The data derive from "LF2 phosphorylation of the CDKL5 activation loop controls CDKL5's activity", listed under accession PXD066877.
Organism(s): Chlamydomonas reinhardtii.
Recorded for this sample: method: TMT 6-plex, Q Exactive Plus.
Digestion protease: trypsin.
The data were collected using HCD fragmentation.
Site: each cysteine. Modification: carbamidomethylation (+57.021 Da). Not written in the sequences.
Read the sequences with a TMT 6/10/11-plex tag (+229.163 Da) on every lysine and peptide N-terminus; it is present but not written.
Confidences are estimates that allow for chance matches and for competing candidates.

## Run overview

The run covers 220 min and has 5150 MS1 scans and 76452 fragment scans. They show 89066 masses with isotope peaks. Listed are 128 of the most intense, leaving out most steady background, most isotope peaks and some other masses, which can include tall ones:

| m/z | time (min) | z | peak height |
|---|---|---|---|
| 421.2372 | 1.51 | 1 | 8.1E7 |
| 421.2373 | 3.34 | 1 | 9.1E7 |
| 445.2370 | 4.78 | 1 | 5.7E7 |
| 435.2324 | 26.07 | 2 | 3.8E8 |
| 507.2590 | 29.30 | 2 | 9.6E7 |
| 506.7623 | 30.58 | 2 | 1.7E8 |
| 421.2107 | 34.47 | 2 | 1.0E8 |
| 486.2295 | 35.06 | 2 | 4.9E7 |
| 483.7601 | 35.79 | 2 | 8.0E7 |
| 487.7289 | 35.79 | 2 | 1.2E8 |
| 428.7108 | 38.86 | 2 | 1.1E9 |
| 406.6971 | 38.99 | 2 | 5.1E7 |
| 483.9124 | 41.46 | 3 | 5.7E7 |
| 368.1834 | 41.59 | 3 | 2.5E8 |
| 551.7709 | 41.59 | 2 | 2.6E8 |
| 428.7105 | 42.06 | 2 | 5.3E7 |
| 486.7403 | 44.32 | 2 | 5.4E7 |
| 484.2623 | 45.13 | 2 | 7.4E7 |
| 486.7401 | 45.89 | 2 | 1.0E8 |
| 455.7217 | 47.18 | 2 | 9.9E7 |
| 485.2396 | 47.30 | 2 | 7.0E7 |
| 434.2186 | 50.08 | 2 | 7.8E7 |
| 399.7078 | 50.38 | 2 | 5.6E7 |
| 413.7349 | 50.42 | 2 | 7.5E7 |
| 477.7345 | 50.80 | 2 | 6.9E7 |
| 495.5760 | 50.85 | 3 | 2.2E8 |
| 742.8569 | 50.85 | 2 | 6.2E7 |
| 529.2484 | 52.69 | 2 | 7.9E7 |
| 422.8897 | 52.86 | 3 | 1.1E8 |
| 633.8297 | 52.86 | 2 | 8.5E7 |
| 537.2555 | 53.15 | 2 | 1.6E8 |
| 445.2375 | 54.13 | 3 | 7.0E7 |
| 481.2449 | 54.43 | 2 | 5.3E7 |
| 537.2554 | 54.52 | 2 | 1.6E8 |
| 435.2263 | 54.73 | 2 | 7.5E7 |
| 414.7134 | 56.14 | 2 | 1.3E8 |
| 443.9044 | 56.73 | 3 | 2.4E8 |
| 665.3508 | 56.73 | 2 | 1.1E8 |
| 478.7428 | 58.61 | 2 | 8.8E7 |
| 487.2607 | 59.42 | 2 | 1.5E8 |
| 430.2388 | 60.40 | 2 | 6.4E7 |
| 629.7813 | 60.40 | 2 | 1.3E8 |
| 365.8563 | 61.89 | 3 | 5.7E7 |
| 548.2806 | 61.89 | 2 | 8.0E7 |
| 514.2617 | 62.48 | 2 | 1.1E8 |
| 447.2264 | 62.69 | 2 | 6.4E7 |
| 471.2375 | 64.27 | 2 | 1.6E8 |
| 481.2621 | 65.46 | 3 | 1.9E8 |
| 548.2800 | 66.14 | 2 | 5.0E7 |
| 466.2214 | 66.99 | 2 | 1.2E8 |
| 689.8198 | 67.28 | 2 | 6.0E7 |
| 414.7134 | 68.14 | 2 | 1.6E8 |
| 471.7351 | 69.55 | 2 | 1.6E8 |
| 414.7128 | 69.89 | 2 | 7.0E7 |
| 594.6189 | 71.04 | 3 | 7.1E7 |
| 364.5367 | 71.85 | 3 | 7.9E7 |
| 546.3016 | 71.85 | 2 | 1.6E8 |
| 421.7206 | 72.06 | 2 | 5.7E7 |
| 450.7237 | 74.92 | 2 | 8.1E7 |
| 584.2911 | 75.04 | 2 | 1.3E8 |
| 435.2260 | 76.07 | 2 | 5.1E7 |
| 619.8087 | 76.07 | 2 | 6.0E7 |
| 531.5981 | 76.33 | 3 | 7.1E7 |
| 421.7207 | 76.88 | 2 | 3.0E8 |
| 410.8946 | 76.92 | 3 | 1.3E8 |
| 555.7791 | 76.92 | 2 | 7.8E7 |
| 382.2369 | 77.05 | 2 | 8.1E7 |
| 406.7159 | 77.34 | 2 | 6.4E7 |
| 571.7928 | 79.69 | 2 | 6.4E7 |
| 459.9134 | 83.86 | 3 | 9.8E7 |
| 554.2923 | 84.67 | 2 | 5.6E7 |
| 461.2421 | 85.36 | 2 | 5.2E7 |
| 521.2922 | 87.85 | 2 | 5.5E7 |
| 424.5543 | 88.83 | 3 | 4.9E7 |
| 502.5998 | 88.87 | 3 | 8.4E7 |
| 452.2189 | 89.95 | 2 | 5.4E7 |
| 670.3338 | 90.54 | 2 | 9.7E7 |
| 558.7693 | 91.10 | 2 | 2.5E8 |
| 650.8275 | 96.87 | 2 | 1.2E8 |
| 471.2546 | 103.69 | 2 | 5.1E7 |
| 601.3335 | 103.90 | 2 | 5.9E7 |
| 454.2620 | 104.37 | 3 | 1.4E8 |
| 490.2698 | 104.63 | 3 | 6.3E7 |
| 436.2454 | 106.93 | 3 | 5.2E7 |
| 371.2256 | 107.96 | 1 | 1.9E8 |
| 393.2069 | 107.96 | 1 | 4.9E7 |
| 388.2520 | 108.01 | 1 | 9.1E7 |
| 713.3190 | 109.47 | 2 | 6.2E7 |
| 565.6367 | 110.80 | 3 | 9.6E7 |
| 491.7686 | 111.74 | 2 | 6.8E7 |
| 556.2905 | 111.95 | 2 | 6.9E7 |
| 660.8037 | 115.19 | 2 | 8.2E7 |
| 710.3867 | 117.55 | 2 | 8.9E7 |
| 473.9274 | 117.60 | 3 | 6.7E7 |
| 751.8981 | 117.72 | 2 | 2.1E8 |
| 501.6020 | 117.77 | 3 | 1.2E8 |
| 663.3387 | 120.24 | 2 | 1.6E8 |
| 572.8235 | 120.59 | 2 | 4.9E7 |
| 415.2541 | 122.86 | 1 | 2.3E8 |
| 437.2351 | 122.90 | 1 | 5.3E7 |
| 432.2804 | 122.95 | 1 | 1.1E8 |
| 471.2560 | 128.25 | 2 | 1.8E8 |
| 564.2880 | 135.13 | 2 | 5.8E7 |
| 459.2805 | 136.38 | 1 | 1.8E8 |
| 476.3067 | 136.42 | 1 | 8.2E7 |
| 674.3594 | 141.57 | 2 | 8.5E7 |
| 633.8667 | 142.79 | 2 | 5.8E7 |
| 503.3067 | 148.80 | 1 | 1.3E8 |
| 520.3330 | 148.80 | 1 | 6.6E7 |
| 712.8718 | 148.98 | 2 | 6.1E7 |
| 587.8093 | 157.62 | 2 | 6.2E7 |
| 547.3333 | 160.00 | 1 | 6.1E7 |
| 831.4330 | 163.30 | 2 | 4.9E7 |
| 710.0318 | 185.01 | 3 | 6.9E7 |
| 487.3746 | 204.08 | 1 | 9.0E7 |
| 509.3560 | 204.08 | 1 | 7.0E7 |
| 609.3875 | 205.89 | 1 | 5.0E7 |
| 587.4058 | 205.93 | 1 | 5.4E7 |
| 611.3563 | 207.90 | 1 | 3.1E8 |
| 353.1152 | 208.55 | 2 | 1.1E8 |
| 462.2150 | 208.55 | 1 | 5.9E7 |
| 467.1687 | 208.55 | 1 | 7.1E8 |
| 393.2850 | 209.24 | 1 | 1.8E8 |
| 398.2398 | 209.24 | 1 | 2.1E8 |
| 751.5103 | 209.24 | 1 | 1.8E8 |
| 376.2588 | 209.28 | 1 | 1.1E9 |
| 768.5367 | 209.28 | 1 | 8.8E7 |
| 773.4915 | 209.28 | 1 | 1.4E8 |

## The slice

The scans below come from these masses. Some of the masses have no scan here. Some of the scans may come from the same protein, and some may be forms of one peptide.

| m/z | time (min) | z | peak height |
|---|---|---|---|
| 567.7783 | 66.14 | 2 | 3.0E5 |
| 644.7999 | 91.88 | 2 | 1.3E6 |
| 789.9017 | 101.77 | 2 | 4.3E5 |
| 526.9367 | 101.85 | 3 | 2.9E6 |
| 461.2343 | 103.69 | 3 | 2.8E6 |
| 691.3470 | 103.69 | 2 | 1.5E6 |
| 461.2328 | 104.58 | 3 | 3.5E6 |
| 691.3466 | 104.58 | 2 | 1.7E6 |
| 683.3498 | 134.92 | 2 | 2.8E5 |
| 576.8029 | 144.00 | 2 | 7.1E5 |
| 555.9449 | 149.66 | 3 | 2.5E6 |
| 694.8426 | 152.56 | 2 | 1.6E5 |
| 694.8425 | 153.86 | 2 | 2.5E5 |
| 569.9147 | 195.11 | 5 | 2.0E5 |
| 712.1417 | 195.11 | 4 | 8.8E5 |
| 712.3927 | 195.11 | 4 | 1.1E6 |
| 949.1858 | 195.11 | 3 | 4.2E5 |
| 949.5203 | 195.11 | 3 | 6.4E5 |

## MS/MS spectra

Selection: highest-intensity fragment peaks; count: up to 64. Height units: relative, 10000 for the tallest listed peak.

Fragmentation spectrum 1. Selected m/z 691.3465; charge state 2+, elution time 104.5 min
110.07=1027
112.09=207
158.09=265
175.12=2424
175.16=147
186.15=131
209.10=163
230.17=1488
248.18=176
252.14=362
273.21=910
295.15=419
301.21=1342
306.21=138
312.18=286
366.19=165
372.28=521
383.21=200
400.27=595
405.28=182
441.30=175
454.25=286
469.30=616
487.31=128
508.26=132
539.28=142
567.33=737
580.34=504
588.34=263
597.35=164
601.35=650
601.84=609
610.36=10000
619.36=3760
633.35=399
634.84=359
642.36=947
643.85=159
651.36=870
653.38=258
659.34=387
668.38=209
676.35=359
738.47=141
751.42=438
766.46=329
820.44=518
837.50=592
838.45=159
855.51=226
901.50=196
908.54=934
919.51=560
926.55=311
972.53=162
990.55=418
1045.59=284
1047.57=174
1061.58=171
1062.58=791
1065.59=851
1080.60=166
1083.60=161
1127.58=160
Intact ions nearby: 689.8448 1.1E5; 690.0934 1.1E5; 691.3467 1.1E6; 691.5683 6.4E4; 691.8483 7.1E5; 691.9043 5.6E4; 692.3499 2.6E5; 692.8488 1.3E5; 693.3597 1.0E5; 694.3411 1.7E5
Peptide: AVS[+79.9663]M[+15.9949]TLAAHR, high, 95%; alternatively AVSM[+15.9949]T[+79.9663]LAAHR, very low, 5%
Fragment annotation (top candidate):
110.07=1027 <imm H>
112.09=207 <imm R-NH3>
158.09=265 <y1-NH3+>
175.12=2424 <y1+>
175.16=147 <none>
186.15=131 <none>
209.10=163 <none>
230.17=1488 <tag ion>
248.18=176 <none>
252.14=362 <none>
273.21=910 <a1+>
295.15=419 <y2-NH3+>
301.21=1342 <b1+>
306.21=138 <none>
312.18=286 <y2+>
366.19=165 <y3-NH3+>
372.28=521 <a2+>
383.21=200 <y3+>
400.27=595 <b2+>
405.28=182 <none>
441.30=175 <none>
454.25=286 <y4+>
469.30=616 <b3-H3PO4+>
487.31=128 <none>
508.26=132 <none>
539.28=142 <a3+>
567.33=737 <y5+>
580.34=504 <none>
588.34=263 <none>
597.35=164 <none>
601.35=650 <none>
601.84=609 <none>
610.36=10000 <none>
619.36=3760 <none>
633.35=399 <none>
634.84=359 <none>
642.36=947 <precursor-H3PO4++>
643.85=159 <none>
651.36=870 <y6-NH3+>
653.38=258 <none>
659.34=387 <precursor-CH4SO++>
668.38=209 <y6+>
676.35=359 <none>
738.47=141 <none>
751.42=438 <y7-CH4SO+>
766.46=329 <none>
820.44=518 <none>
837.50=592 <none>
838.45=159 <none>
855.51=226 <none>
901.50=196 <b7-H3PO4+>
908.54=934 <none>
919.51=560 <none>
926.55=311 <none>
972.53=162 <b8-H3PO4+>
990.55=418 <none>
1045.59=284 <none>
1047.57=174 <none>
1061.58=171 <none>
1062.58=791 <none>
1065.59=851 <none>
1080.60=166 <none>
1083.60=161 <none>
1127.58=160 <none>

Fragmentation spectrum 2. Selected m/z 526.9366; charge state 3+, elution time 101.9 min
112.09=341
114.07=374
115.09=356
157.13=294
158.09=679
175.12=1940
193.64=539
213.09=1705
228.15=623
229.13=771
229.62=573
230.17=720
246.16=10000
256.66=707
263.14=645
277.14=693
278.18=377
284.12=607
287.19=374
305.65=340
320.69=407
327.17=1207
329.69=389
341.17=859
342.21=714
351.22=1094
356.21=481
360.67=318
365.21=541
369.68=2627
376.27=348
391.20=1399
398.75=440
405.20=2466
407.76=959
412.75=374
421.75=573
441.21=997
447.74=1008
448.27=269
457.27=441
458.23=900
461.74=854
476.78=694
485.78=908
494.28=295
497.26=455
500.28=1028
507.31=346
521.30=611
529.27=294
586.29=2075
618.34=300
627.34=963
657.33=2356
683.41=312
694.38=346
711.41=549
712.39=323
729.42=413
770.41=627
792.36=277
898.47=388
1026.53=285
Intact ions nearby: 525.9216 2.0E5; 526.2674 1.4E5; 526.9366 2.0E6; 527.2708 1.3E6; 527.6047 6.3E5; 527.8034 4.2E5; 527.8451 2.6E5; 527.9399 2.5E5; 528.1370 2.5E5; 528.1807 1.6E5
Peptide: RS[+79.9663]GAGALAGAPDAR, very high, 99%
Fragment annotation:
112.09=341 <imm R-NH3>
114.07=374 <none>
115.09=356 <none>
157.13=294 <none>
158.09=679 <y1-NH3+>
175.12=1940 <y1+>
193.64=539 <b1++>
213.09=1705 <internal PD>
228.15=623 <b2-H3PO4++>
229.13=771 <y2-NH3+>
229.62=573 <y4++>
230.17=720 <tag ion>
246.16=10000 <y2+>
256.66=707 <b3-H3PO4++>
263.14=645 <none>
277.14=693 <b2++>
278.18=377 <none>
284.12=607 <internal APD>
287.19=374 <none>
305.65=340 <b3++>
320.69=407 <b5-H3PO4++>
327.17=1207 <none>
329.69=389 <none>
341.17=859 <b4++>
342.21=714 <none>
351.22=1094 <none>
356.21=481 <b6-H3PO4++>
360.67=318 <b5-H2O++>
365.21=541 <none>
369.68=2627 <b5++>
376.27=348 <none>
391.20=1399 <none>
398.75=440 <none>
405.20=2466 <b6++>
407.76=959 <none>
412.75=374 <b7-H3PO4++>
421.75=573 <none>
441.21=997 <y4-NH3+>
447.74=1008 <none>
448.27=269 <b8-H3PO4++>
457.27=441 <none>
458.23=900 <y4+>
461.74=854 <b7++>
476.78=694 <b9-H3PO4++>
485.78=908 <none>
494.28=295 <precursor-H3PO4+++>
497.26=455 <b8++>
500.28=1028 <none>
507.31=346 <none>
521.30=611 <none>
529.27=294 <y5+>
586.29=2075 <y6+>
618.34=300 <b12-H3PO4++>
627.34=963 <none>
657.33=2356 <y7+>
683.41=312 <none>
694.38=346 <none>
711.41=549 <b6-H3PO4+>
712.39=323 <none>
729.42=413 <none>
770.41=627 <y8+>
792.36=277 <b6-NH3+>
898.47=388 <y10+>
1026.53=285 <y12+>

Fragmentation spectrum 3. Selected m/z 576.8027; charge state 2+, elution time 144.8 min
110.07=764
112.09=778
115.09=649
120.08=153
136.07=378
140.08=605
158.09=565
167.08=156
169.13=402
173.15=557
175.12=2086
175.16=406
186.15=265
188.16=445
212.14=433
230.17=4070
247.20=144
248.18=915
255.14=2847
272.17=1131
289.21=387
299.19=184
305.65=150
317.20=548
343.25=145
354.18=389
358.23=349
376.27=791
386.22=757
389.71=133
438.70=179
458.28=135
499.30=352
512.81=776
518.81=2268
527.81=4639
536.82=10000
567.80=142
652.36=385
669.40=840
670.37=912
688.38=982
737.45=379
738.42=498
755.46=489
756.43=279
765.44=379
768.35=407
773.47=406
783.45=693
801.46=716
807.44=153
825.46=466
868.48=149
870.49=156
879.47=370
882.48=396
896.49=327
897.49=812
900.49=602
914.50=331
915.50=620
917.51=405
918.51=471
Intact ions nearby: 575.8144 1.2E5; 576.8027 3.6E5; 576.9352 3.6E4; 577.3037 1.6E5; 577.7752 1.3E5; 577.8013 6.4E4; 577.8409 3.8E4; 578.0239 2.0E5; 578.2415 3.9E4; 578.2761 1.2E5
Peptide: SS[+79.9663]GLGGLPR, moderate, 80%; alternatively S[+79.9663]SGLGGLPR, very low, 20%
Fragment annotation (top candidate):
110.07=764 <none>
112.09=778 <imm R-NH3>
115.09=649 <none>
120.08=153 <none>
136.07=378 <none>
140.08=605 <none>
158.09=565 <y1-NH3+>
167.08=156 <none>
169.13=402 <none>
173.15=557 <none>
175.12=2086 <y1+>
175.16=406 <none>
186.15=265 <none>
188.16=445 <none>
212.14=433 <none>
230.17=4070 <tag ion>
247.20=144 <none>
248.18=915 <none>
255.14=2847 <y2-NH3+>
272.17=1131 <y2+>
289.21=387 <a1+>
299.19=184 <none>
305.65=150 <none>
317.20=548 <b1+>
343.25=145 <none>
354.18=389 <none>
358.23=349 <none>
376.27=791 <none>
386.22=757 <b2-H3PO4+>
389.71=133 <none>
438.70=179 <none>
458.28=135 <none>
499.30=352 <y5+>
512.81=776 <none>
518.81=2268 <none>
527.81=4639 <precursor-H3PO4++>
536.82=10000 <none>
567.80=142 <precursor-H2O++>
652.36=385 <none>
669.40=840 <y7+>
670.37=912 <b6-H3PO4+>
688.38=982 <none>
737.45=379 <none>
738.42=498 <y8-H3PO4+>
755.46=489 <none>
756.43=279 <none>
765.44=379 <none>
768.35=407 <b6+>
773.47=406 <none>
783.45=693 <b7-H3PO4+>
801.46=716 <none>
807.44=153 <none>
825.46=466 <none>
868.48=149 <none>
870.49=156 <none>
879.47=370 <none>
882.48=396 <none>
896.49=327 <none>
897.49=812 <none>
900.49=602 <none>
914.50=331 <none>
915.50=620 <none>
917.51=405 <none>
918.51=471 <none>

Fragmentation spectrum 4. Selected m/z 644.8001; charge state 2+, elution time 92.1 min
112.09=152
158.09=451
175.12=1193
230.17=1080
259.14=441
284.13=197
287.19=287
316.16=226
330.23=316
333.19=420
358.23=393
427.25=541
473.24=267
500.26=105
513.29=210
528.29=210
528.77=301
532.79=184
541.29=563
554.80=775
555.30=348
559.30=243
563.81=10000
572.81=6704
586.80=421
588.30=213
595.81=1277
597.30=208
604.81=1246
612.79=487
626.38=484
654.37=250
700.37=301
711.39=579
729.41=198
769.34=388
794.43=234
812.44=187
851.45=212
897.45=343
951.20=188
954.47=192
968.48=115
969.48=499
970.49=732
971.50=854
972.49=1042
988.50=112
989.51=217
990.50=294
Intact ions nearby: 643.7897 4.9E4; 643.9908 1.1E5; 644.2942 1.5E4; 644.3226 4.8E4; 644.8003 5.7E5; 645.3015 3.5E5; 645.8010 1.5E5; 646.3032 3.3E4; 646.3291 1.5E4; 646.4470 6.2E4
Peptide: GAS[+79.9663]NLGM[+15.9949]GTR, very high, 99%
Fragment annotation:
112.09=152 <imm R-NH3>
158.09=451 <y1-NH3+>
175.12=1193 <y1+>
230.17=1080 <tag ion>
259.14=441 <y2-NH3+>
284.13=197 <none>
287.19=287 <b1+>
316.16=226 <y3-NH3+>
330.23=316 <a2+>
333.19=420 <y3+>
358.23=393 <b2+>
427.25=541 <b3-H3PO4+>
473.24=267 <y5-CH4SO+>
500.26=105 <none>
513.29=210 <none>
528.29=210 <none>
528.77=301 <none>
532.79=184 <none>
541.29=563 <b4-H3PO4+>
554.80=775 <none>
555.30=348 <none>
559.30=243 <none>
563.81=10000 <none>
572.81=6704 <none>
586.80=421 <none>
588.30=213 <none>
595.81=1277 <precursor-H3PO4++>
597.30=208 <none>
604.81=1246 <none>
612.79=487 <none>
626.38=484 <none>
654.37=250 <b5-H3PO4+>
700.37=301 <y7-CH4SO+>
711.39=579 <b6-H3PO4+>
729.41=198 <none>
769.34=388 <none>
794.43=234 <none>
812.44=187 <none>
851.45=212 <none>
897.45=343 <none>
951.20=188 <none>
954.47=192 <none>
968.48=115 <none>
969.48=499 <none>
970.49=732 <none>
971.50=854 <none>
972.49=1042 <none>
988.50=112 <none>
989.51=217 <none>
990.50=294 <none>

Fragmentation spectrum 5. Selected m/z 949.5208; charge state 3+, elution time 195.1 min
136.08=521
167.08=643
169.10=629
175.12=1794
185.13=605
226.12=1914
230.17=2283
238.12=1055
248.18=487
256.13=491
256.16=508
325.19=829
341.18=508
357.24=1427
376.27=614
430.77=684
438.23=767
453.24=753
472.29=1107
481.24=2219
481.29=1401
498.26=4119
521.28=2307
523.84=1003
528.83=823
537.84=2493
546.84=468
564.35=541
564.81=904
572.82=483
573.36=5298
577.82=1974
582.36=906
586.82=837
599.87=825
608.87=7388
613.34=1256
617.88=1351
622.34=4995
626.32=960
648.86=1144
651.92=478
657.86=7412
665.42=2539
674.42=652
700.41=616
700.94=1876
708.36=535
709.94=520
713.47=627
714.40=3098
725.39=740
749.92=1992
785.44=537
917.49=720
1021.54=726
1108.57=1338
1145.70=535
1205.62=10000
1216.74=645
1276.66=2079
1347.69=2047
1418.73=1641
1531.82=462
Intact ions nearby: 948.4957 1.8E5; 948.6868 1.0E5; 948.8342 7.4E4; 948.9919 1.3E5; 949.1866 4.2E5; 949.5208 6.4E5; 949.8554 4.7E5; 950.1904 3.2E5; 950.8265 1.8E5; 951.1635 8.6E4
Peptide: KGS[+79.9663]FTLAALAAAPSAPQVQPPER selected as M+1, very high, 99%
Fragment annotation:
136.08=521 <none>
167.08=643 <none>
169.10=629 <internal AP>
175.12=1794 <y1+>
185.13=605 <internal LA>
226.12=1914 <internal PQ>
230.17=2283 <tag ion>
238.12=1055 <internal APS-H2O>
248.18=487 <none>
256.13=491 <internal APS>
256.16=508 <internal LAA>
325.19=829 <internal PQV>
341.18=508 <none>
357.24=1427 <b3-H3PO4++>
376.27=614 <none>
430.77=684 <b4-H3PO4++>
438.23=767 <none>
453.24=753 <internal PQVQ>
472.29=1107 <none>
481.24=2219 <y4-NH3+>
481.29=1401 <b5-H3PO4++>
498.26=4119 <y4+>
521.28=2307 <b5-H2O++>
523.84=1003 <none>
528.83=823 <none>
537.84=2493 <b6-H3PO4++>
546.84=468 <none>
564.35=541 <none>
564.81=904 <none>
572.82=483 <none>
573.36=5298 <b7-H3PO4++>
577.82=1974 <b6-H2O++>
582.36=906 <none>
586.82=837 <b6++>
599.87=825 <none>
608.87=7388 <b8-H3PO4++>
613.34=1256 <b7-H2O++>
617.88=1351 <none>
622.34=4995 <b7++>
626.32=960 <y5+>
648.86=1144 <b8-H2O++>
651.92=478 <none>
657.86=7412 <b8++>
665.42=2539 <b9-H3PO4++>
674.42=652 <none>
700.41=616 <none>
700.94=1876 <b10-H3PO4++>
708.36=535 <y6-NH3+>
709.94=520 <none>
713.47=627 <b3-H3PO4+>
714.40=3098 <b9++>
725.39=740 <y6+>
749.92=1992 <b10++>
785.44=537 <b11++>
917.49=720 <none>
1021.54=726 <y9+>
1108.57=1338 <y10+>
1145.70=535 <b7-H3PO4+>
1205.62=10000 <y11+>
1216.74=645 <b8-H3PO4+>
1276.66=2079 <y12+>
1347.69=2047 <y13+>
1418.73=1641 <y14+>
1531.82=462 <y15+>

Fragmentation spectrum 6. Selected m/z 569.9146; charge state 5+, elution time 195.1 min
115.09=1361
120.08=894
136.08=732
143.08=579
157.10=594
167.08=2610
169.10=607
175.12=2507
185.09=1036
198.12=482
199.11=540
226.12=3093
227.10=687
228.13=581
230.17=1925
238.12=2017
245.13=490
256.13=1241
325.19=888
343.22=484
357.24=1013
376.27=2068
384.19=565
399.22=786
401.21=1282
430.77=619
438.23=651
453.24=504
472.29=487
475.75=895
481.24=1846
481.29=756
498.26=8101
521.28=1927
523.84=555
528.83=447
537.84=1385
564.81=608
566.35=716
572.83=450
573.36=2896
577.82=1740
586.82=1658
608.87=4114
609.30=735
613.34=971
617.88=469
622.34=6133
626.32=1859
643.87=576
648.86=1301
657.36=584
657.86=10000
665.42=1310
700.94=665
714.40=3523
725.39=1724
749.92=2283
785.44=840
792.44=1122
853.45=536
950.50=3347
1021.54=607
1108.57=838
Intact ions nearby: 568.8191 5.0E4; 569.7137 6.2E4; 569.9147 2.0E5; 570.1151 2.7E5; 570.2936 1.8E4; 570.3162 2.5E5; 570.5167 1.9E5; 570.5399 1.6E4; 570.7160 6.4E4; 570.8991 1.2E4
Peptide: KGS[+79.9663]FTLAALAAAPSAPQVQPPER, very high, 98%
Fragment annotation:
115.09=1361 <internal AA-CO>
120.08=894 <imm F>
136.08=732 <none>
143.08=579 <internal AA>
157.10=594 <internal PS-CO>
167.08=2610 <internal PS-H2O>
169.10=607 <internal AP>
175.12=2507 <y1+>
185.09=1036 <internal PS>
198.12=482 <internal PQ-CO>
199.11=540 <internal PE-CO>
226.12=3093 <internal PQ>
227.10=687 <internal PE>
228.13=581 <internal QV>
230.17=1925 <tag ion>
238.12=2017 <internal APS-H2O>
245.13=490 <none>
256.13=1241 <internal APS>
325.19=888 <internal PQV>
343.22=484 <none>
357.24=1013 <b3-H3PO4++>
376.27=2068 <none>
384.19=565 <y3-NH3+>
399.22=786 <none>
401.21=1282 <y3+>
430.77=619 <b4-H3PO4++>
438.23=651 <none>
453.24=504 <internal PQVQ>
472.29=487 <none>
475.75=895 <y8++>
481.24=1846 <y4-NH3+>
481.29=756 <b5-H3PO4++>
498.26=8101 <y4+>
521.28=1927 <b5-H2O++>
523.84=555 <none>
528.83=447 <none>
537.84=1385 <b6-H3PO4++>
564.81=608 <none>
566.35=716 <none>
572.83=450 <none>
573.36=2896 <b7-H3PO4++>
577.82=1740 <b6-H2O++>
586.82=1658 <b6++>
608.87=4114 <b8-H3PO4++>
609.30=735 <y5-NH3+>
613.34=971 <b7-H2O++>
617.88=469 <none>
622.34=6133 <b7++>
626.32=1859 <y5+>
643.87=576 <none>
648.86=1301 <b8-H2O++>
657.36=584 <none>
657.86=10000 <b8++>
665.42=1310 <b9-H3PO4++>
700.94=665 <b10-H3PO4++>
714.40=3523 <b9++>
725.39=1724 <y6+>
749.92=2283 <b10++>
785.44=840 <b11++>
792.44=1122 <none>
853.45=536 <y7+>
950.50=3347 <y8+>
1021.54=607 <y9+>
1108.57=838 <y10+>

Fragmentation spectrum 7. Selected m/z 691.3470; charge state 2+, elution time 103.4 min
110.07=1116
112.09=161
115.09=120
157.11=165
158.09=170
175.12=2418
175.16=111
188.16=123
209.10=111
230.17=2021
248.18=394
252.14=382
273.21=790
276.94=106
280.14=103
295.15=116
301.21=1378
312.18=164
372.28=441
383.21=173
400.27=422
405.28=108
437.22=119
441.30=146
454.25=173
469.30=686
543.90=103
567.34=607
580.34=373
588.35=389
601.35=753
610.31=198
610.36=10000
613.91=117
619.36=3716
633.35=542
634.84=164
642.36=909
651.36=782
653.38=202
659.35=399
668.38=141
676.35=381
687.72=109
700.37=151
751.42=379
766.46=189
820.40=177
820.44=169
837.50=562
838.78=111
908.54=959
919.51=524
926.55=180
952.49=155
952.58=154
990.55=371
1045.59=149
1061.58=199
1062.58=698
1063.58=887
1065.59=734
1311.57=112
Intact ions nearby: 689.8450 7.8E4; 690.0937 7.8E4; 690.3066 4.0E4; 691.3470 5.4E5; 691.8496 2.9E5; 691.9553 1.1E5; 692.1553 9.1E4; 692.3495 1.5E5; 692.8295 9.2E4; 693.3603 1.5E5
The same precursor as scan 1. Shared peaks include that scan's b1+, b2+, y1+, y2+, y3+, y4+, y5+ and y6+.
Peptide: AVS[+79.9663]M[+15.9949]TLAAHR, very high, 99%
Fragment annotation:
110.07=1116 <imm H>
112.09=161 <imm R-NH3>
115.09=120 <none>
157.11=165 <y1-H2O+>
158.09=170 <y1-NH3+>
175.12=2418 <y1+>
175.16=111 <none>
188.16=123 <none>
209.10=111 <none>
230.17=2021 <tag ion>
248.18=394 <none>
252.14=382 <none>
273.21=790 <a1+>
276.94=106 <none>
280.14=103 <internal AAH>
295.15=116 <y2-NH3+>
301.21=1378 <b1+>
312.18=164 <y2+>
372.28=441 <a2+>
383.21=173 <y3+>
400.27=422 <b2+>
405.28=108 <none>
437.22=119 <y4-NH3+>
441.30=146 <none>
454.25=173 <y4+>
469.30=686 <b3-H3PO4+>
543.90=103 <none>
567.34=607 <y5+>
580.34=373 <none>
588.35=389 <none>
601.35=753 <none>
610.31=198 <none>
610.36=10000 <none>
613.91=117 <none>
619.36=3716 <none>
633.35=542 <none>
634.84=164 <none>
642.36=909 <precursor-H3PO4++>
651.36=782 <y6-NH3+>
653.38=202 <none>
659.35=399 <precursor-CH4SO++>
668.38=141 <y6+>
676.35=381 <none>
687.72=109 <none>
700.37=151 <none>
751.42=379 <y7-CH4SO+>
766.46=189 <none>
820.40=177 <none>
820.44=169 <none>
837.50=562 <none>
838.78=111 <none>
908.54=959 <none>
919.51=524 <none>
926.55=180 <none>
952.49=155 <none>
952.58=154 <none>
990.55=371 <none>
1045.59=149 <none>
1061.58=199 <none>
1062.58=698 <none>
1063.58=887 <none>
1065.59=734 <none>
1311.57=112 <none>

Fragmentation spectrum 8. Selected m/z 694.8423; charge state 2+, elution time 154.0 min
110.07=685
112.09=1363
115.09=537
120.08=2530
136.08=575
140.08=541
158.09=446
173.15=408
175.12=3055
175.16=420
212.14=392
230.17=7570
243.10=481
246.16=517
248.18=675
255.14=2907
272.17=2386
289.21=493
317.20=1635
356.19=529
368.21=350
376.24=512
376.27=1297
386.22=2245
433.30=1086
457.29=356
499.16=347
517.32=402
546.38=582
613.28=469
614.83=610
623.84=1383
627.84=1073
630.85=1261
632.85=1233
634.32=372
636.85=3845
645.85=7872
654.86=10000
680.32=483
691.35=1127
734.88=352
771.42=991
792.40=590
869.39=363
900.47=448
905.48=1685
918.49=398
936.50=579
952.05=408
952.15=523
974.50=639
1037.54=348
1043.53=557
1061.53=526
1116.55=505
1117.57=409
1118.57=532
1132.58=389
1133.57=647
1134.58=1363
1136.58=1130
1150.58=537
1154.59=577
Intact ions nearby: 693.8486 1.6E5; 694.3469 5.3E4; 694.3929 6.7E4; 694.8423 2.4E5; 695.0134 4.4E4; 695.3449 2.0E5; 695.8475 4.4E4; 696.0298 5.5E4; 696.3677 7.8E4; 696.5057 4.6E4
Peptide: SS[+79.9663]LTGGGFTPR, very high, 98%
Fragment annotation:
110.07=685 <none>
112.09=1363 <imm R-NH3>
115.09=537 <none>
120.08=2530 <imm F>
136.08=575 <none>
140.08=541 <none>
158.09=446 <y1-NH3+>
173.15=408 <none>
175.12=3055 <y1+>
175.16=420 <none>
212.14=392 <none>
230.17=7570 <tag ion>
243.10=481 <none>
246.16=517 <none>
248.18=675 <none>
255.14=2907 <y2-NH3+>
272.17=2386 <y2+>
289.21=493 <a1+>
317.20=1635 <b1+>
356.19=529 <y3-NH3+>
368.21=350 <none>
376.24=512 <none>
376.27=1297 <none>
386.22=2245 <b2-H3PO4+>
433.30=1086 <none>
457.29=356 <none>
499.16=347 <none>
517.32=402 <none>
546.38=582 <none>
613.28=469 <none>
614.83=610 <none>
623.84=1383 <none>
627.84=1073 <none>
630.85=1261 <none>
632.85=1233 <none>
634.32=372 <y6+>
636.85=3845 <none>
645.85=7872 <precursor-H3PO4++>
654.86=10000 <none>
680.32=483 <b4-H2O+>
691.35=1127 <y7+>
734.88=352 <none>
771.42=991 <b7-H3PO4+>
792.40=590 <y8+>
869.39=363 <b7+>
900.47=448 <none>
905.48=1685 <y9+>
918.49=398 <b8-H3PO4+>
936.50=579 <none>
952.05=408 <none>
952.15=523 <none>
974.50=639 <y10-H3PO4+>
1037.54=348 <none>
1043.53=557 <none>
1061.53=526 <none>
1116.55=505 <none>
1117.57=409 <none>
1118.57=532 <none>
1132.58=389 <none>
1133.57=647 <none>
1134.58=1363 <none>
1136.58=1130 <none>
1150.58=537 <none>
1154.59=577 <none>

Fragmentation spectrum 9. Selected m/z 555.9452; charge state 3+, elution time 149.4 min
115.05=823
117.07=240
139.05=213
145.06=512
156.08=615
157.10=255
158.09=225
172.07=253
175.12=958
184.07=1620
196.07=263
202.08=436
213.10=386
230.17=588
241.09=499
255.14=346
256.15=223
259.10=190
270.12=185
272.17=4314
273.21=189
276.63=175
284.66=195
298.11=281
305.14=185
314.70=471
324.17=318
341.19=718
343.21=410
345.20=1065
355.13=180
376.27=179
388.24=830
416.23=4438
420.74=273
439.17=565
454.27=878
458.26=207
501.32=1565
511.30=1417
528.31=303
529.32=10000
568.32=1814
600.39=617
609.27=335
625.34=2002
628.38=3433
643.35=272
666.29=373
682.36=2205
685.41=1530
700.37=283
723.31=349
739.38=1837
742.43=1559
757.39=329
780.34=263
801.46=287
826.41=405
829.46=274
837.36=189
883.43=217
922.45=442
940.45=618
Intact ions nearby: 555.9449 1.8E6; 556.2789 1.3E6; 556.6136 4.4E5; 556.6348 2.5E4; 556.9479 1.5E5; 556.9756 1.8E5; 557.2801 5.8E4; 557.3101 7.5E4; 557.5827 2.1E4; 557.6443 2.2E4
Peptide: DALVGGSGGGGGLS[+79.9663]PR, very high, 99%
Fragment annotation:
115.05=823 <internal GG>
117.07=240 <internal GS-CO>
139.05=213 <none>
145.06=512 <internal GS>
156.08=615 <none>
157.10=255 <internal VG>
158.09=225 <y1-NH3+>
172.07=253 <internal GGG>
175.12=958 <y1+>
184.07=1620 <internal GGS-H2O>
196.07=263 <none>
202.08=436 <internal GGS>
213.10=386 <none>
230.17=588 <tag ion>
241.09=499 <none>
255.14=346 <y2-NH3+>
256.15=223 <y5-H3PO4++>
259.10=190 <internal GGSG>
270.12=185 <none>
272.17=4314 <y2+>
273.21=189 <none>
276.63=175 <y4++>
284.66=195 <y6-H3PO4++>
298.11=281 <none>
305.14=185 <y5++>
314.70=471 <none>
324.17=318 <none>
341.19=718 <y3-H3PO4+>
343.21=410 <none>
345.20=1065 <b1+>
355.13=180 <none>
376.27=179 <none>
388.24=830 <a2+>
416.23=4438 <b2+>
420.74=273 <none>
439.17=565 <y3+>
454.27=878 <y4-H3PO4+>
458.26=207 <none>
501.32=1565 <a3+>
511.30=1417 <y5-H3PO4+>
528.31=303 <none>
529.32=10000 <b3+>
568.32=1814 <y6-H3PO4+>
600.39=617 <a4+>
609.27=335 <y5+>
625.34=2002 <y7-H3PO4+>
628.38=3433 <b4+>
643.35=272 <none>
666.29=373 <y6+>
682.36=2205 <y8-H3PO4+>
685.41=1530 <b5+>
700.37=283 <none>
723.31=349 <y7+>
739.38=1837 <y9-H3PO4+>
742.43=1559 <b6+>
757.39=329 <none>
780.34=263 <y8+>
801.46=287 <a7+>
826.41=405 <y10-H3PO4+>
829.46=274 <b7+>
837.36=189 <y9+>
883.43=217 <y11-H3PO4+>
922.45=442 <none>
940.45=618 <y12-H3PO4+>

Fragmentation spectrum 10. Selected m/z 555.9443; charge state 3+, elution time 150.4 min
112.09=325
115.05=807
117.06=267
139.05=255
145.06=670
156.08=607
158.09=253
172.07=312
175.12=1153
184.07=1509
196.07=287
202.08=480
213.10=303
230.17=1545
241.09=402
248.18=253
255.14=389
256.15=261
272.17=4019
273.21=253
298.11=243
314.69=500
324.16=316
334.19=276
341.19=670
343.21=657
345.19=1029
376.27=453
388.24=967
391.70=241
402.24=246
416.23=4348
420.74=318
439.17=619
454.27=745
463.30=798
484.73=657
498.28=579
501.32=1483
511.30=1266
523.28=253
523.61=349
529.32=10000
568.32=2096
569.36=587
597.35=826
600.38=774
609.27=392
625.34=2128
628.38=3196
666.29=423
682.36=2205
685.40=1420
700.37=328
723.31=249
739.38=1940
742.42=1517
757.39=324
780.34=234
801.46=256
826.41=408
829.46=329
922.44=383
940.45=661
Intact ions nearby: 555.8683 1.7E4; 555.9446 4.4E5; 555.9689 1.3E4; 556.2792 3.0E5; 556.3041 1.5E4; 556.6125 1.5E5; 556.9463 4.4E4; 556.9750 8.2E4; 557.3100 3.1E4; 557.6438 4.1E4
Same precursor as scan 9. The peaks in common include scan 9's b7+, y1+, y2+, y3+, y5+, y6+, y7+ and y8+.
Peptide: DALVGGSGGGGGLS[+79.9663]PR, very high, 99%
Fragment annotation:
112.09=325 <imm R-NH3>
115.05=807 <internal GG>
117.06=267 <internal GS-CO>
139.05=255 <none>
145.06=670 <internal GS>
156.08=607 <none>
158.09=253 <y1-NH3+>
172.07=312 <internal GGG>
175.12=1153 <y1+>
184.07=1509 <internal GGS-H2O>
196.07=287 <none>
202.08=480 <internal GGS>
213.10=303 <none>
230.17=1545 <tag ion>
241.09=402 <none>
248.18=253 <none>
255.14=389 <y2-NH3+>
256.15=261 <y5-H3PO4++>
272.17=4019 <y2+>
273.21=253 <none>
298.11=243 <none>
314.69=500 <none>
324.16=316 <none>
334.19=276 <none>
341.19=670 <y3-H3PO4+>
343.21=657 <none>
345.19=1029 <b1+>
376.27=453 <none>
388.24=967 <a2+>
391.70=241 <none>
402.24=246 <none>
416.23=4348 <b2+>
420.74=318 <none>
439.17=619 <y3+>
454.27=745 <y4-H3PO4+>
463.30=798 <none>
484.73=657 <none>
498.28=579 <none>
501.32=1483 <a3+>
511.30=1266 <y5-H3PO4+>
523.28=253 <precursor-H3PO4+++>
523.61=349 <precursor-H3PO4+++ isotope>
529.32=10000 <b3+>
568.32=2096 <y6-H3PO4+>
569.36=587 <none>
597.35=826 <none>
600.38=774 <a4+>
609.27=392 <y5+>
625.34=2128 <y7-H3PO4+>
628.38=3196 <b4+>
666.29=423 <y6+>
682.36=2205 <y8-H3PO4+>
685.40=1420 <b5+>
700.37=328 <none>
723.31=249 <y7+>
739.38=1940 <y9-H3PO4+>
742.42=1517 <b6+>
757.39=324 <none>
780.34=234 <y8+>
801.46=256 <a7+>
826.41=408 <y10-H3PO4+>
829.46=329 <b7+>
922.44=383 <none>
940.45=661 <y12-H3PO4+>

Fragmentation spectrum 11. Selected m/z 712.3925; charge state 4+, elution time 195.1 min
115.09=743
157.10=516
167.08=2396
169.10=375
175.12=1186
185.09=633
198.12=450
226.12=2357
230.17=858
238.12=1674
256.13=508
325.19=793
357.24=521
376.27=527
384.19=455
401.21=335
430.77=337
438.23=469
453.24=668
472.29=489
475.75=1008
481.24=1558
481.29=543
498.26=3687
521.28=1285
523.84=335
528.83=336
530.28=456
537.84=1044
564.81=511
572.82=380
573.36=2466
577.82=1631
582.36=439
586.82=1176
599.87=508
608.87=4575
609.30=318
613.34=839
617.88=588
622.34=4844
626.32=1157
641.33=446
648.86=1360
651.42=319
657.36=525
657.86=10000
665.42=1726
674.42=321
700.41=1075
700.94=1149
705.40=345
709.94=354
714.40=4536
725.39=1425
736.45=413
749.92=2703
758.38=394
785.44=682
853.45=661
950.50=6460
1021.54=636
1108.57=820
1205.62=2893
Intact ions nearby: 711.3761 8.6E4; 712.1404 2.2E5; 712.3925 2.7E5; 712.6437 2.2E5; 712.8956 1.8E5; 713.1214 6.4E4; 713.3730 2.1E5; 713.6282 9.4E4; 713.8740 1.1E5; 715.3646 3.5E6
Peptide: KGS[+79.9663]FTLAALAAAPSAPQVQPPER selected as M+1, very high, 98%
Fragment annotation:
115.09=743 <none>
157.10=516 <internal PS-CO>
167.08=2396 <internal PS-H2O>
169.10=375 <internal AP>
175.12=1186 <y1+>
185.09=633 <internal PS>
198.12=450 <internal PQ-CO>
226.12=2357 <internal PQ>
230.17=858 <tag ion>
238.12=1674 <internal APS-H2O>
256.13=508 <internal APS>
325.19=793 <internal PQV>
357.24=521 <b3-H3PO4++>
376.27=527 <none>
384.19=455 <y3-NH3+>
401.21=335 <y3+>
430.77=337 <b4-H3PO4++>
438.23=469 <none>
453.24=668 <internal PQVQ>
472.29=489 <none>
475.75=1008 <y8++>
481.24=1558 <y4-NH3+>
481.29=543 <b5-H3PO4++>
498.26=3687 <y4+>
521.28=1285 <b5-H2O++>
523.84=335 <none>
528.83=336 <none>
530.28=456 <b5++>
537.84=1044 <b6-H3PO4++>
564.81=511 <none>
572.82=380 <none>
573.36=2466 <b7-H3PO4++>
577.82=1631 <b6-H2O++>
582.36=439 <none>
586.82=1176 <b6++>
599.87=508 <none>
608.87=4575 <b8-H3PO4++>
609.30=318 <y5-NH3+>
613.34=839 <b7-H2O++>
617.88=588 <none>
622.34=4844 <b7++>
626.32=1157 <y5+>
641.33=446 <none>
648.86=1360 <b8-H2O++>
651.42=319 <none>
657.36=525 <none>
657.86=10000 <b8++>
665.42=1726 <b9-H3PO4++>
674.42=321 <none>
700.41=1075 <none>
700.94=1149 <b10-H3PO4++>
705.40=345 <b9-H2O++>
709.94=354 <none>
714.40=4536 <b9++>
725.39=1425 <y6+>
736.45=413 <b11-H3PO4++>
749.92=2703 <b10++>
758.38=394 <none>
785.44=682 <b11++>
853.45=661 <y7+>
950.50=6460 <y8+>
1021.54=636 <y9+>
1108.57=820 <y10+>
1205.62=2893 <y11+>

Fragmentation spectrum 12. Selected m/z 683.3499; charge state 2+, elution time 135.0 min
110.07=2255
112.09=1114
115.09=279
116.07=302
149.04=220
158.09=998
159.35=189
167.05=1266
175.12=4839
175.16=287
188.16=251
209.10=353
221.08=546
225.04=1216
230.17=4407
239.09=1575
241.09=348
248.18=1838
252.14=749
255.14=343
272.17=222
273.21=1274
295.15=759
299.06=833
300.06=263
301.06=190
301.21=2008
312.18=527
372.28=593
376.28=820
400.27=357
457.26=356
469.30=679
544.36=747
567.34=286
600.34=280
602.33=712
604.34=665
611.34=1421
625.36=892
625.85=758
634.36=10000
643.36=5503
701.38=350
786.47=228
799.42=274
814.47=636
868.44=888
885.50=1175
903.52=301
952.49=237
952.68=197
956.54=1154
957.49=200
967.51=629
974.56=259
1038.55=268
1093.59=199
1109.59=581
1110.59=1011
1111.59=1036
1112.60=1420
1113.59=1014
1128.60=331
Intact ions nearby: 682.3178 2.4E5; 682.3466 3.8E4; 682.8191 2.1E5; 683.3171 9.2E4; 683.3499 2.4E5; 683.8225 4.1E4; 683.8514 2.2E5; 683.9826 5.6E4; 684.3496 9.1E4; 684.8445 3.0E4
Compared with scan 1, this peptide measures about 15.99 Da lighter. Recurring here: that scan's b1+, b2+, y1+, y2+ and y5+.
Peptide: AVS[+79.9663]MTLAAHR, very high, 98%
Fragment annotation:
110.07=2255 <imm H>
112.09=1114 <imm R-NH3>
115.09=279 <none>
116.07=302 <none>
149.04=220 <none>
158.09=998 <y1-NH3+>
159.35=189 <none>
167.05=1266 <none>
175.12=4839 <y1+>
175.16=287 <none>
188.16=251 <none>
209.10=353 <internal AH>
221.08=546 <none>
225.04=1216 <none>
230.17=4407 <tag ion>
239.09=1575 <none>
241.09=348 <none>
248.18=1838 <none>
252.14=749 <none>
255.14=343 <none>
272.17=222 <none>
273.21=1274 <a1+>
295.15=759 <y2-NH3+>
299.06=833 <none>
300.06=263 <none>
301.06=190 <none>
301.21=2008 <b1+>
312.18=527 <y2+>
372.28=593 <a2+>
376.28=820 <none>
400.27=357 <b2+>
457.26=356 <none>
469.30=679 <b3-H3PO4+>
544.36=747 <none>
567.34=286 <y5+>
600.34=280 <b4-H3PO4+>
602.33=712 <none>
604.34=665 <none>
611.34=1421 <none>
625.36=892 <none>
625.85=758 <none>
634.36=10000 <precursor-H3PO4++>
643.36=5503 <none>
701.38=350 <b5-H3PO4+>
786.47=228 <none>
799.42=274 <y7+>
814.47=636 <b6-H3PO4+>
868.44=888 <y8-H3PO4+>
885.50=1175 <b7-H3PO4+>
903.52=301 <none>
952.49=237 <none>
952.68=197 <none>
956.54=1154 <b8-H3PO4+>
957.49=200 <none>
967.51=629 <y9-H3PO4+>
974.56=259 <none>
1038.55=268 <none>
1093.59=199 <b9-H3PO4+>
1109.59=581 <none>
1110.59=1011 <none>
1111.59=1036 <none>
1112.60=1420 <none>
1113.59=1014 <none>
1128.60=331 <none>

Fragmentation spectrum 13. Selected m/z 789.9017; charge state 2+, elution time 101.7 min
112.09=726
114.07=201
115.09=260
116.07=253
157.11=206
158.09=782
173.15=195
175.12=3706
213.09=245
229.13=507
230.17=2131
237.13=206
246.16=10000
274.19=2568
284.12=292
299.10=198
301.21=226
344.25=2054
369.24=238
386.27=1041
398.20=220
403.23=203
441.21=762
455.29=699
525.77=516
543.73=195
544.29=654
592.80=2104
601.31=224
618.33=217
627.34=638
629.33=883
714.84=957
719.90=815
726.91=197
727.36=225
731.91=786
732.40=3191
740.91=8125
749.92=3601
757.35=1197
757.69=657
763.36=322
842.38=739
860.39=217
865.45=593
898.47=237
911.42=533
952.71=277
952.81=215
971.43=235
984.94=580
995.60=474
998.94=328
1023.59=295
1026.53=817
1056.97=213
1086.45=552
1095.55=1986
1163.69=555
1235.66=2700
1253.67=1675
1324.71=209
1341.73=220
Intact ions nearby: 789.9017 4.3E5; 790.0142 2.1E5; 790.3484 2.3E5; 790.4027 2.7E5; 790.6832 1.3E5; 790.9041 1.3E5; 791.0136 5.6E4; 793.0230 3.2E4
The same neutral mass as scan 2, at another charge and at about the same time. Recurring here: that scan's y1+, y2+, y10+ and y12+.
Peptide: RS[+79.9663]GAGALAGAPDAR, very high, 99%
Fragment annotation:
112.09=726 <imm R-NH3>
114.07=201 <none>
115.09=260 <none>
116.07=253 <none>
157.11=206 <y1-H2O+>
158.09=782 <y1-NH3+>
173.15=195 <none>
175.12=3706 <y1+>
213.09=245 <internal PD>
229.13=507 <y2-NH3+>
230.17=2131 <tag ion>
237.13=206 <none>
246.16=10000 <y2+>
274.19=2568 <none>
284.12=292 <internal APD>
299.10=198 <none>
301.21=226 <none>
344.25=2054 <none>
369.24=238 <none>
386.27=1041 <b1+>
398.20=220 <none>
403.23=203 <none>
441.21=762 <y4-NH3+>
455.29=699 <b2-H3PO4+>
525.77=516 <b9++>
543.73=195 <none>
544.29=654 <none>
592.80=2104 <none>
601.31=224 <none>
618.33=217 <b12-H3PO4++>
627.34=638 <none>
629.33=883 <none>
714.84=957 <none>
719.90=815 <none>
726.91=197 <none>
727.36=225 <none>
731.91=786 <none>
732.40=3191 <none>
740.91=8125 <precursor-H3PO4++>
749.92=3601 <none>
757.35=1197 <none>
757.69=657 <none>
763.36=322 <none>
842.38=739 <none>
860.39=217 <none>
865.45=593 <none>
898.47=237 <y10+>
911.42=533 <none>
952.71=277 <none>
952.81=215 <none>
971.43=235 <none>
984.94=580 <none>
995.60=474 <none>
998.94=328 <none>
1023.59=295 <b10-H3PO4+>
1026.53=817 <y12+>
1056.97=213 <none>
1086.45=552 <none>
1095.55=1986 <y13-H3PO4+>
1163.69=555 <none>
1235.66=2700 <b12-H3PO4+>
1253.67=1675 <none>
1324.71=209 <none>
1341.73=220 <none>

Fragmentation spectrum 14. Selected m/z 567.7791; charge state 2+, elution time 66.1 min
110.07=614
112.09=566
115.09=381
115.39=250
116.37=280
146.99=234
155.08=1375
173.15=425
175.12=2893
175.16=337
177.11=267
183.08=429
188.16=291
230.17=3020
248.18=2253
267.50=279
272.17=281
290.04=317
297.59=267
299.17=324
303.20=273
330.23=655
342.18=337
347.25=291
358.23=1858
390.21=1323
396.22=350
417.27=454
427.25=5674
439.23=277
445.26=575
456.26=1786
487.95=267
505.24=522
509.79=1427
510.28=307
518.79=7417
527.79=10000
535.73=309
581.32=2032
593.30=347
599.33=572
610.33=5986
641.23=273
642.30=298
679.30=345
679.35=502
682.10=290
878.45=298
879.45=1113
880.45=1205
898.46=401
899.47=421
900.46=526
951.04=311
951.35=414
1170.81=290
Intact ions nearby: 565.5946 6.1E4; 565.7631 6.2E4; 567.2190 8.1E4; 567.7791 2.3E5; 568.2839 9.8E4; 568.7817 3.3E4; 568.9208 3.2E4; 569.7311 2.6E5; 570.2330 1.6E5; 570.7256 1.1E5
Peptide: QS[+79.9663]PGPPSR, moderate, 70%
Fragment annotation:
110.07=614 <none>
112.09=566 <imm R-NH3>
115.09=381 <none>
115.39=250 <none>
116.37=280 <none>
146.99=234 <none>
155.08=1375 <internal PG>
173.15=425 <none>
175.12=2893 <y1+>
175.16=337 <none>
177.11=267 <none>
183.08=429 <none>
188.16=291 <none>
230.17=3020 <tag ion>
248.18=2253 <none>
267.50=279 <none>
272.17=281 <none>
290.04=317 <none>
297.59=267 <none>
299.17=324 <none>
303.20=273 <none>
330.23=655 <a1+>
342.18=337 <y3-NH3+>
347.25=291 <none>
358.23=1858 <b1+>
390.21=1323 <none>
396.22=350 <none>
417.27=454 <none>
427.25=5674 <b2-H3PO4+>
439.23=277 <y4-NH3+>
445.26=575 <none>
456.26=1786 <y4+>
487.95=267 <none>
505.24=522 <none>
509.79=1427 <none>
510.28=307 <none>
518.79=7417 <precursor-H3PO4++>
527.79=10000 <none>
535.73=309 <none>
581.32=2032 <b4-H3PO4+>
593.30=347 <y6-NH3+>
599.33=572 <none>
610.33=5986 <y6+>
641.23=273 <none>
642.30=298 <none>
679.30=345 <b4+>
679.35=502 <y7-H3PO4+>
682.10=290 <none>
878.45=298 <none>
879.45=1113 <none>
880.45=1205 <none>
898.46=401 <none>
899.47=421 <none>
900.46=526 <none>
951.04=311 <none>
951.35=414 <none>
1170.81=290 <none>

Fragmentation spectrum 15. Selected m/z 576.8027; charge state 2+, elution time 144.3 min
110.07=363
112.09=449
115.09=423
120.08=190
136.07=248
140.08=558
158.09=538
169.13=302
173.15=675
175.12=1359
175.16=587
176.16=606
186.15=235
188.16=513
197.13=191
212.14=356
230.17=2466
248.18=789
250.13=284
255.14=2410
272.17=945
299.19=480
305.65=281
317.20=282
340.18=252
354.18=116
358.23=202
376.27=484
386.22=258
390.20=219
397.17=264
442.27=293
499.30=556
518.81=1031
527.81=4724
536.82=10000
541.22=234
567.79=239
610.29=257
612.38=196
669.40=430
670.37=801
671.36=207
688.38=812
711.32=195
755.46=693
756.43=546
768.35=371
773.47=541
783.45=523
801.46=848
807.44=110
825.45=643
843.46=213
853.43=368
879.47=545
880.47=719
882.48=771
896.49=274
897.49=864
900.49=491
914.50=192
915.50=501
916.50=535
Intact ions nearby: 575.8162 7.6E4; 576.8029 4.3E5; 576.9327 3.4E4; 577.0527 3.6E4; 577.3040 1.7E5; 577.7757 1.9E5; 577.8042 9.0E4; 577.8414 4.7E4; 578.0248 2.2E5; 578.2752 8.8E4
Peptide: S[+79.9663]SGLGGLPR, high, 95%
Fragment annotation:
110.07=363 <none>
112.09=449 <imm R-NH3>
115.09=423 <none>
120.08=190 <none>
136.07=248 <none>
140.08=558 <none>
158.09=538 <y1-NH3+>
169.13=302 <none>
173.15=675 <none>
175.12=1359 <y1+>
175.16=587 <none>
176.16=606 <none>
186.15=235 <none>
188.16=513 <none>
197.13=191 <none>
212.14=356 <none>
230.17=2466 <tag ion>
248.18=789 <none>
250.13=284 <none>
255.14=2410 <y2-NH3+>
272.17=945 <y2+>
299.19=480 <none>
305.65=281 <none>
317.20=282 <none>
340.18=252 <none>
354.18=116 <none>
358.23=202 <none>
376.27=484 <none>
386.22=258 <b2-H3PO4+>
390.20=219 <none>
397.17=264 <b1+>
442.27=293 <y4+>
499.30=556 <y5+>
518.81=1031 <none>
527.81=4724 <precursor-H3PO4++>
536.82=10000 <none>
541.22=234 <b3+>
567.79=239 <precursor-H2O++>
610.29=257 <none>
612.38=196 <y6+>
669.40=430 <y7+>
670.37=801 <b6-H3PO4+>
671.36=207 <none>
688.38=812 <none>
711.32=195 <b5+>
755.46=693 <none>
756.43=546 <y8+>
768.35=371 <b6+>
773.47=541 <none>
783.45=523 <b7-H3PO4+>
801.46=848 <none>
807.44=110 <none>
825.45=643 <none>
843.46=213 <none>
853.43=368 <none>
879.47=545 <none>
880.47=719 <none>
882.48=771 <none>
896.49=274 <none>
897.49=864 <none>
900.49=491 <none>
914.50=192 <none>
915.50=501 <none>
916.50=535 <none>

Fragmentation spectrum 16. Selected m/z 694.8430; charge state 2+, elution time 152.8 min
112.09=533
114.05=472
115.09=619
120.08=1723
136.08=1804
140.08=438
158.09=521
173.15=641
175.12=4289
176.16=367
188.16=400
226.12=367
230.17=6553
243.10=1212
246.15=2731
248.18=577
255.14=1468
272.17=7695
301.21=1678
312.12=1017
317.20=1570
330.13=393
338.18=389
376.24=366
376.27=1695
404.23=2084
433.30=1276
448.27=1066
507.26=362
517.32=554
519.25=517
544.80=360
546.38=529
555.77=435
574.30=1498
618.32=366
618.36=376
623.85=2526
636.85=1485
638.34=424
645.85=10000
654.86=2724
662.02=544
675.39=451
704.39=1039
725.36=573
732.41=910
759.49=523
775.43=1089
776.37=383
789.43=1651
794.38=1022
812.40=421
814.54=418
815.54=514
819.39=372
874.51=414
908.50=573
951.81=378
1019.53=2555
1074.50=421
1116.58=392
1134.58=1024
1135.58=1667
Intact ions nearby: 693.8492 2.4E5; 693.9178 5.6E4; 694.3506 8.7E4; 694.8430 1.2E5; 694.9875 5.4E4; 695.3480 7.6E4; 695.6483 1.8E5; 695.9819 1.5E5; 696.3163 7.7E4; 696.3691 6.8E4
The same precursor as scan 8. A modification may sit on another residue here, which would move the fragments between the two sites. The peaks in common include scan 8's b1+, y1+ and y2+.
Peptide: SSLTGGGFT[+79.9663]PR, very high, 99%
Fragment annotation:
112.09=533 <imm R-NH3>
114.05=472 <none>
115.09=619 <none>
120.08=1723 <imm F>
136.08=1804 <none>
140.08=438 <none>
158.09=521 <y1-NH3+>
173.15=641 <none>
175.12=4289 <y1+>
176.16=367 <none>
188.16=400 <none>
226.12=367 <none>
230.17=6553 <tag ion>
243.10=1212 <none>
246.15=2731 <none>
248.18=577 <none>
255.14=1468 <y2-NH3+>
272.17=7695 <y2+>
301.21=1678 <none>
312.12=1017 <none>
317.20=1570 <b1+>
330.13=393 <none>
338.18=389 <none>
376.24=366 <a2+>
376.27=1695 <none>
404.23=2084 <b2+>
433.30=1276 <none>
448.27=1066 <none>
507.26=362 <none>
517.32=554 <b3+>
519.25=517 <none>
544.80=360 <none>
546.38=529 <none>
555.77=435 <none>
574.30=1498 <none>
618.32=366 <none>
618.36=376 <b4+>
623.85=2526 <none>
636.85=1485 <none>
638.34=424 <none>
645.85=10000 <precursor-H3PO4++>
654.86=2724 <none>
662.02=544 <none>
675.39=451 <b5+>
704.39=1039 <none>
725.36=573 <none>
732.41=910 <b6+>
759.49=523 <none>
775.43=1089 <none>
776.37=383 <none>
789.43=1651 <b7+>
794.38=1022 <none>
812.40=421 <none>
814.54=418 <none>
815.54=514 <none>
819.39=372 <none>
874.51=414 <none>
908.50=573 <none>
951.81=378 <none>
1019.53=2555 <b9-H3PO4+>
1074.50=421 <none>
1116.58=392 <b10-H3PO4+>
1134.58=1024 <none>
1135.58=1667 <none>

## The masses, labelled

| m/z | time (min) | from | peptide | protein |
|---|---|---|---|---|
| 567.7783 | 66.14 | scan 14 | QS[+79.9663]PGPPSR (uncertain) | Nephrocystin 3-like N-terminal domain-containing protein (A0A2K3DW96), if the peptide is right |
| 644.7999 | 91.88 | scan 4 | GAS[+79.9663]NLGM[+15.9949]GTR | Nephrocystin 3-like N-terminal domain-containing protein (A0A2K3DW96) |
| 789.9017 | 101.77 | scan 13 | RS[+79.9663]GAGALAGAPDAR | Nephrocystin 3-like N-terminal domain-containing protein (A0A2K3DW96) |
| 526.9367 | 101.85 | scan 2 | RS[+79.9663]GAGALAGAPDAR | Nephrocystin 3-like N-terminal domain-containing protein (A0A2K3DW96) |
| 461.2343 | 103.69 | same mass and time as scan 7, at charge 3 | AVS[+79.9663]M[+15.9949]TLAAHR | Nephrocystin 3-like N-terminal domain-containing protein (A0A2K3DW96) |
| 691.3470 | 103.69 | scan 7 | AVS[+79.9663]M[+15.9949]TLAAHR | Nephrocystin 3-like N-terminal domain-containing protein (A0A2K3DW96) |
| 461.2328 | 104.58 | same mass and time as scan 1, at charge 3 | AVS[+79.9663]M[+15.9949]TLAAHR (site uncertain) | Nephrocystin 3-like N-terminal domain-containing protein (A0A2K3DW96) |
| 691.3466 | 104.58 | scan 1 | AVS[+79.9663]M[+15.9949]TLAAHR (site uncertain) | Nephrocystin 3-like N-terminal domain-containing protein (A0A2K3DW96) |
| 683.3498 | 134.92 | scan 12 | AVS[+79.9663]MTLAAHR | Nephrocystin 3-like N-terminal domain-containing protein (A0A2K3DW96) |
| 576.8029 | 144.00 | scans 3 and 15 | S[+79.9663]SGLGGLPR | Nephrocystin 3-like N-terminal domain-containing protein (A0A2K3DW96) |
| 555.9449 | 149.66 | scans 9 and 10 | DALVGGSGGGGGLS[+79.9663]PR | Nephrocystin 3-like N-terminal domain-containing protein (A0A2K3DW96) |
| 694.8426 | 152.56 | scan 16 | SSLTGGGFT[+79.9663]PR | Nephrocystin 3-like N-terminal domain-containing protein (A0A2K3DW96) |
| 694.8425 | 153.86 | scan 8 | SS[+79.9663]LTGGGFTPR | Nephrocystin 3-like N-terminal domain-containing protein (A0A2K3DW96) |
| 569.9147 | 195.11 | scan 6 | KGS[+79.9663]FTLAALAAAPSAPQVQPPER | Nephrocystin 3-like N-terminal domain-containing protein (A0A2K3DW96) |
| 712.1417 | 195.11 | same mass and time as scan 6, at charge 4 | KGS[+79.9663]FTLAALAAAPSAPQVQPPER | Nephrocystin 3-like N-terminal domain-containing protein (A0A2K3DW96) |
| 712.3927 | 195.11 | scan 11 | KGS[+79.9663]FTLAALAAAPSAPQVQPPER selected as M+1 | Nephrocystin 3-like N-terminal domain-containing protein (A0A2K3DW96) |
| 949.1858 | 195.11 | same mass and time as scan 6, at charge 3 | KGS[+79.9663]FTLAALAAAPSAPQVQPPER | Nephrocystin 3-like N-terminal domain-containing protein (A0A2K3DW96) |
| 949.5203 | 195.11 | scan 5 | KGS[+79.9663]FTLAALAAAPSAPQVQPPER selected as M+1 | Nephrocystin 3-like N-terminal domain-containing protein (A0A2K3DW96) |

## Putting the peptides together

- Scans 1, 2, 3, 4, 5, 6, 7, 8, 9, 10, 11, 12, 13, 15 and 16: 7 peptides of Nephrocystin 3-like N-terminal domain-containing protein (CHLRE_03g159350v5, A0A2K3DW96). These scans cover residues 1159-1191, 1281-1314, 1723-1732 and 1740-1755 of its 3103 residues. Scan 14 may belong here too.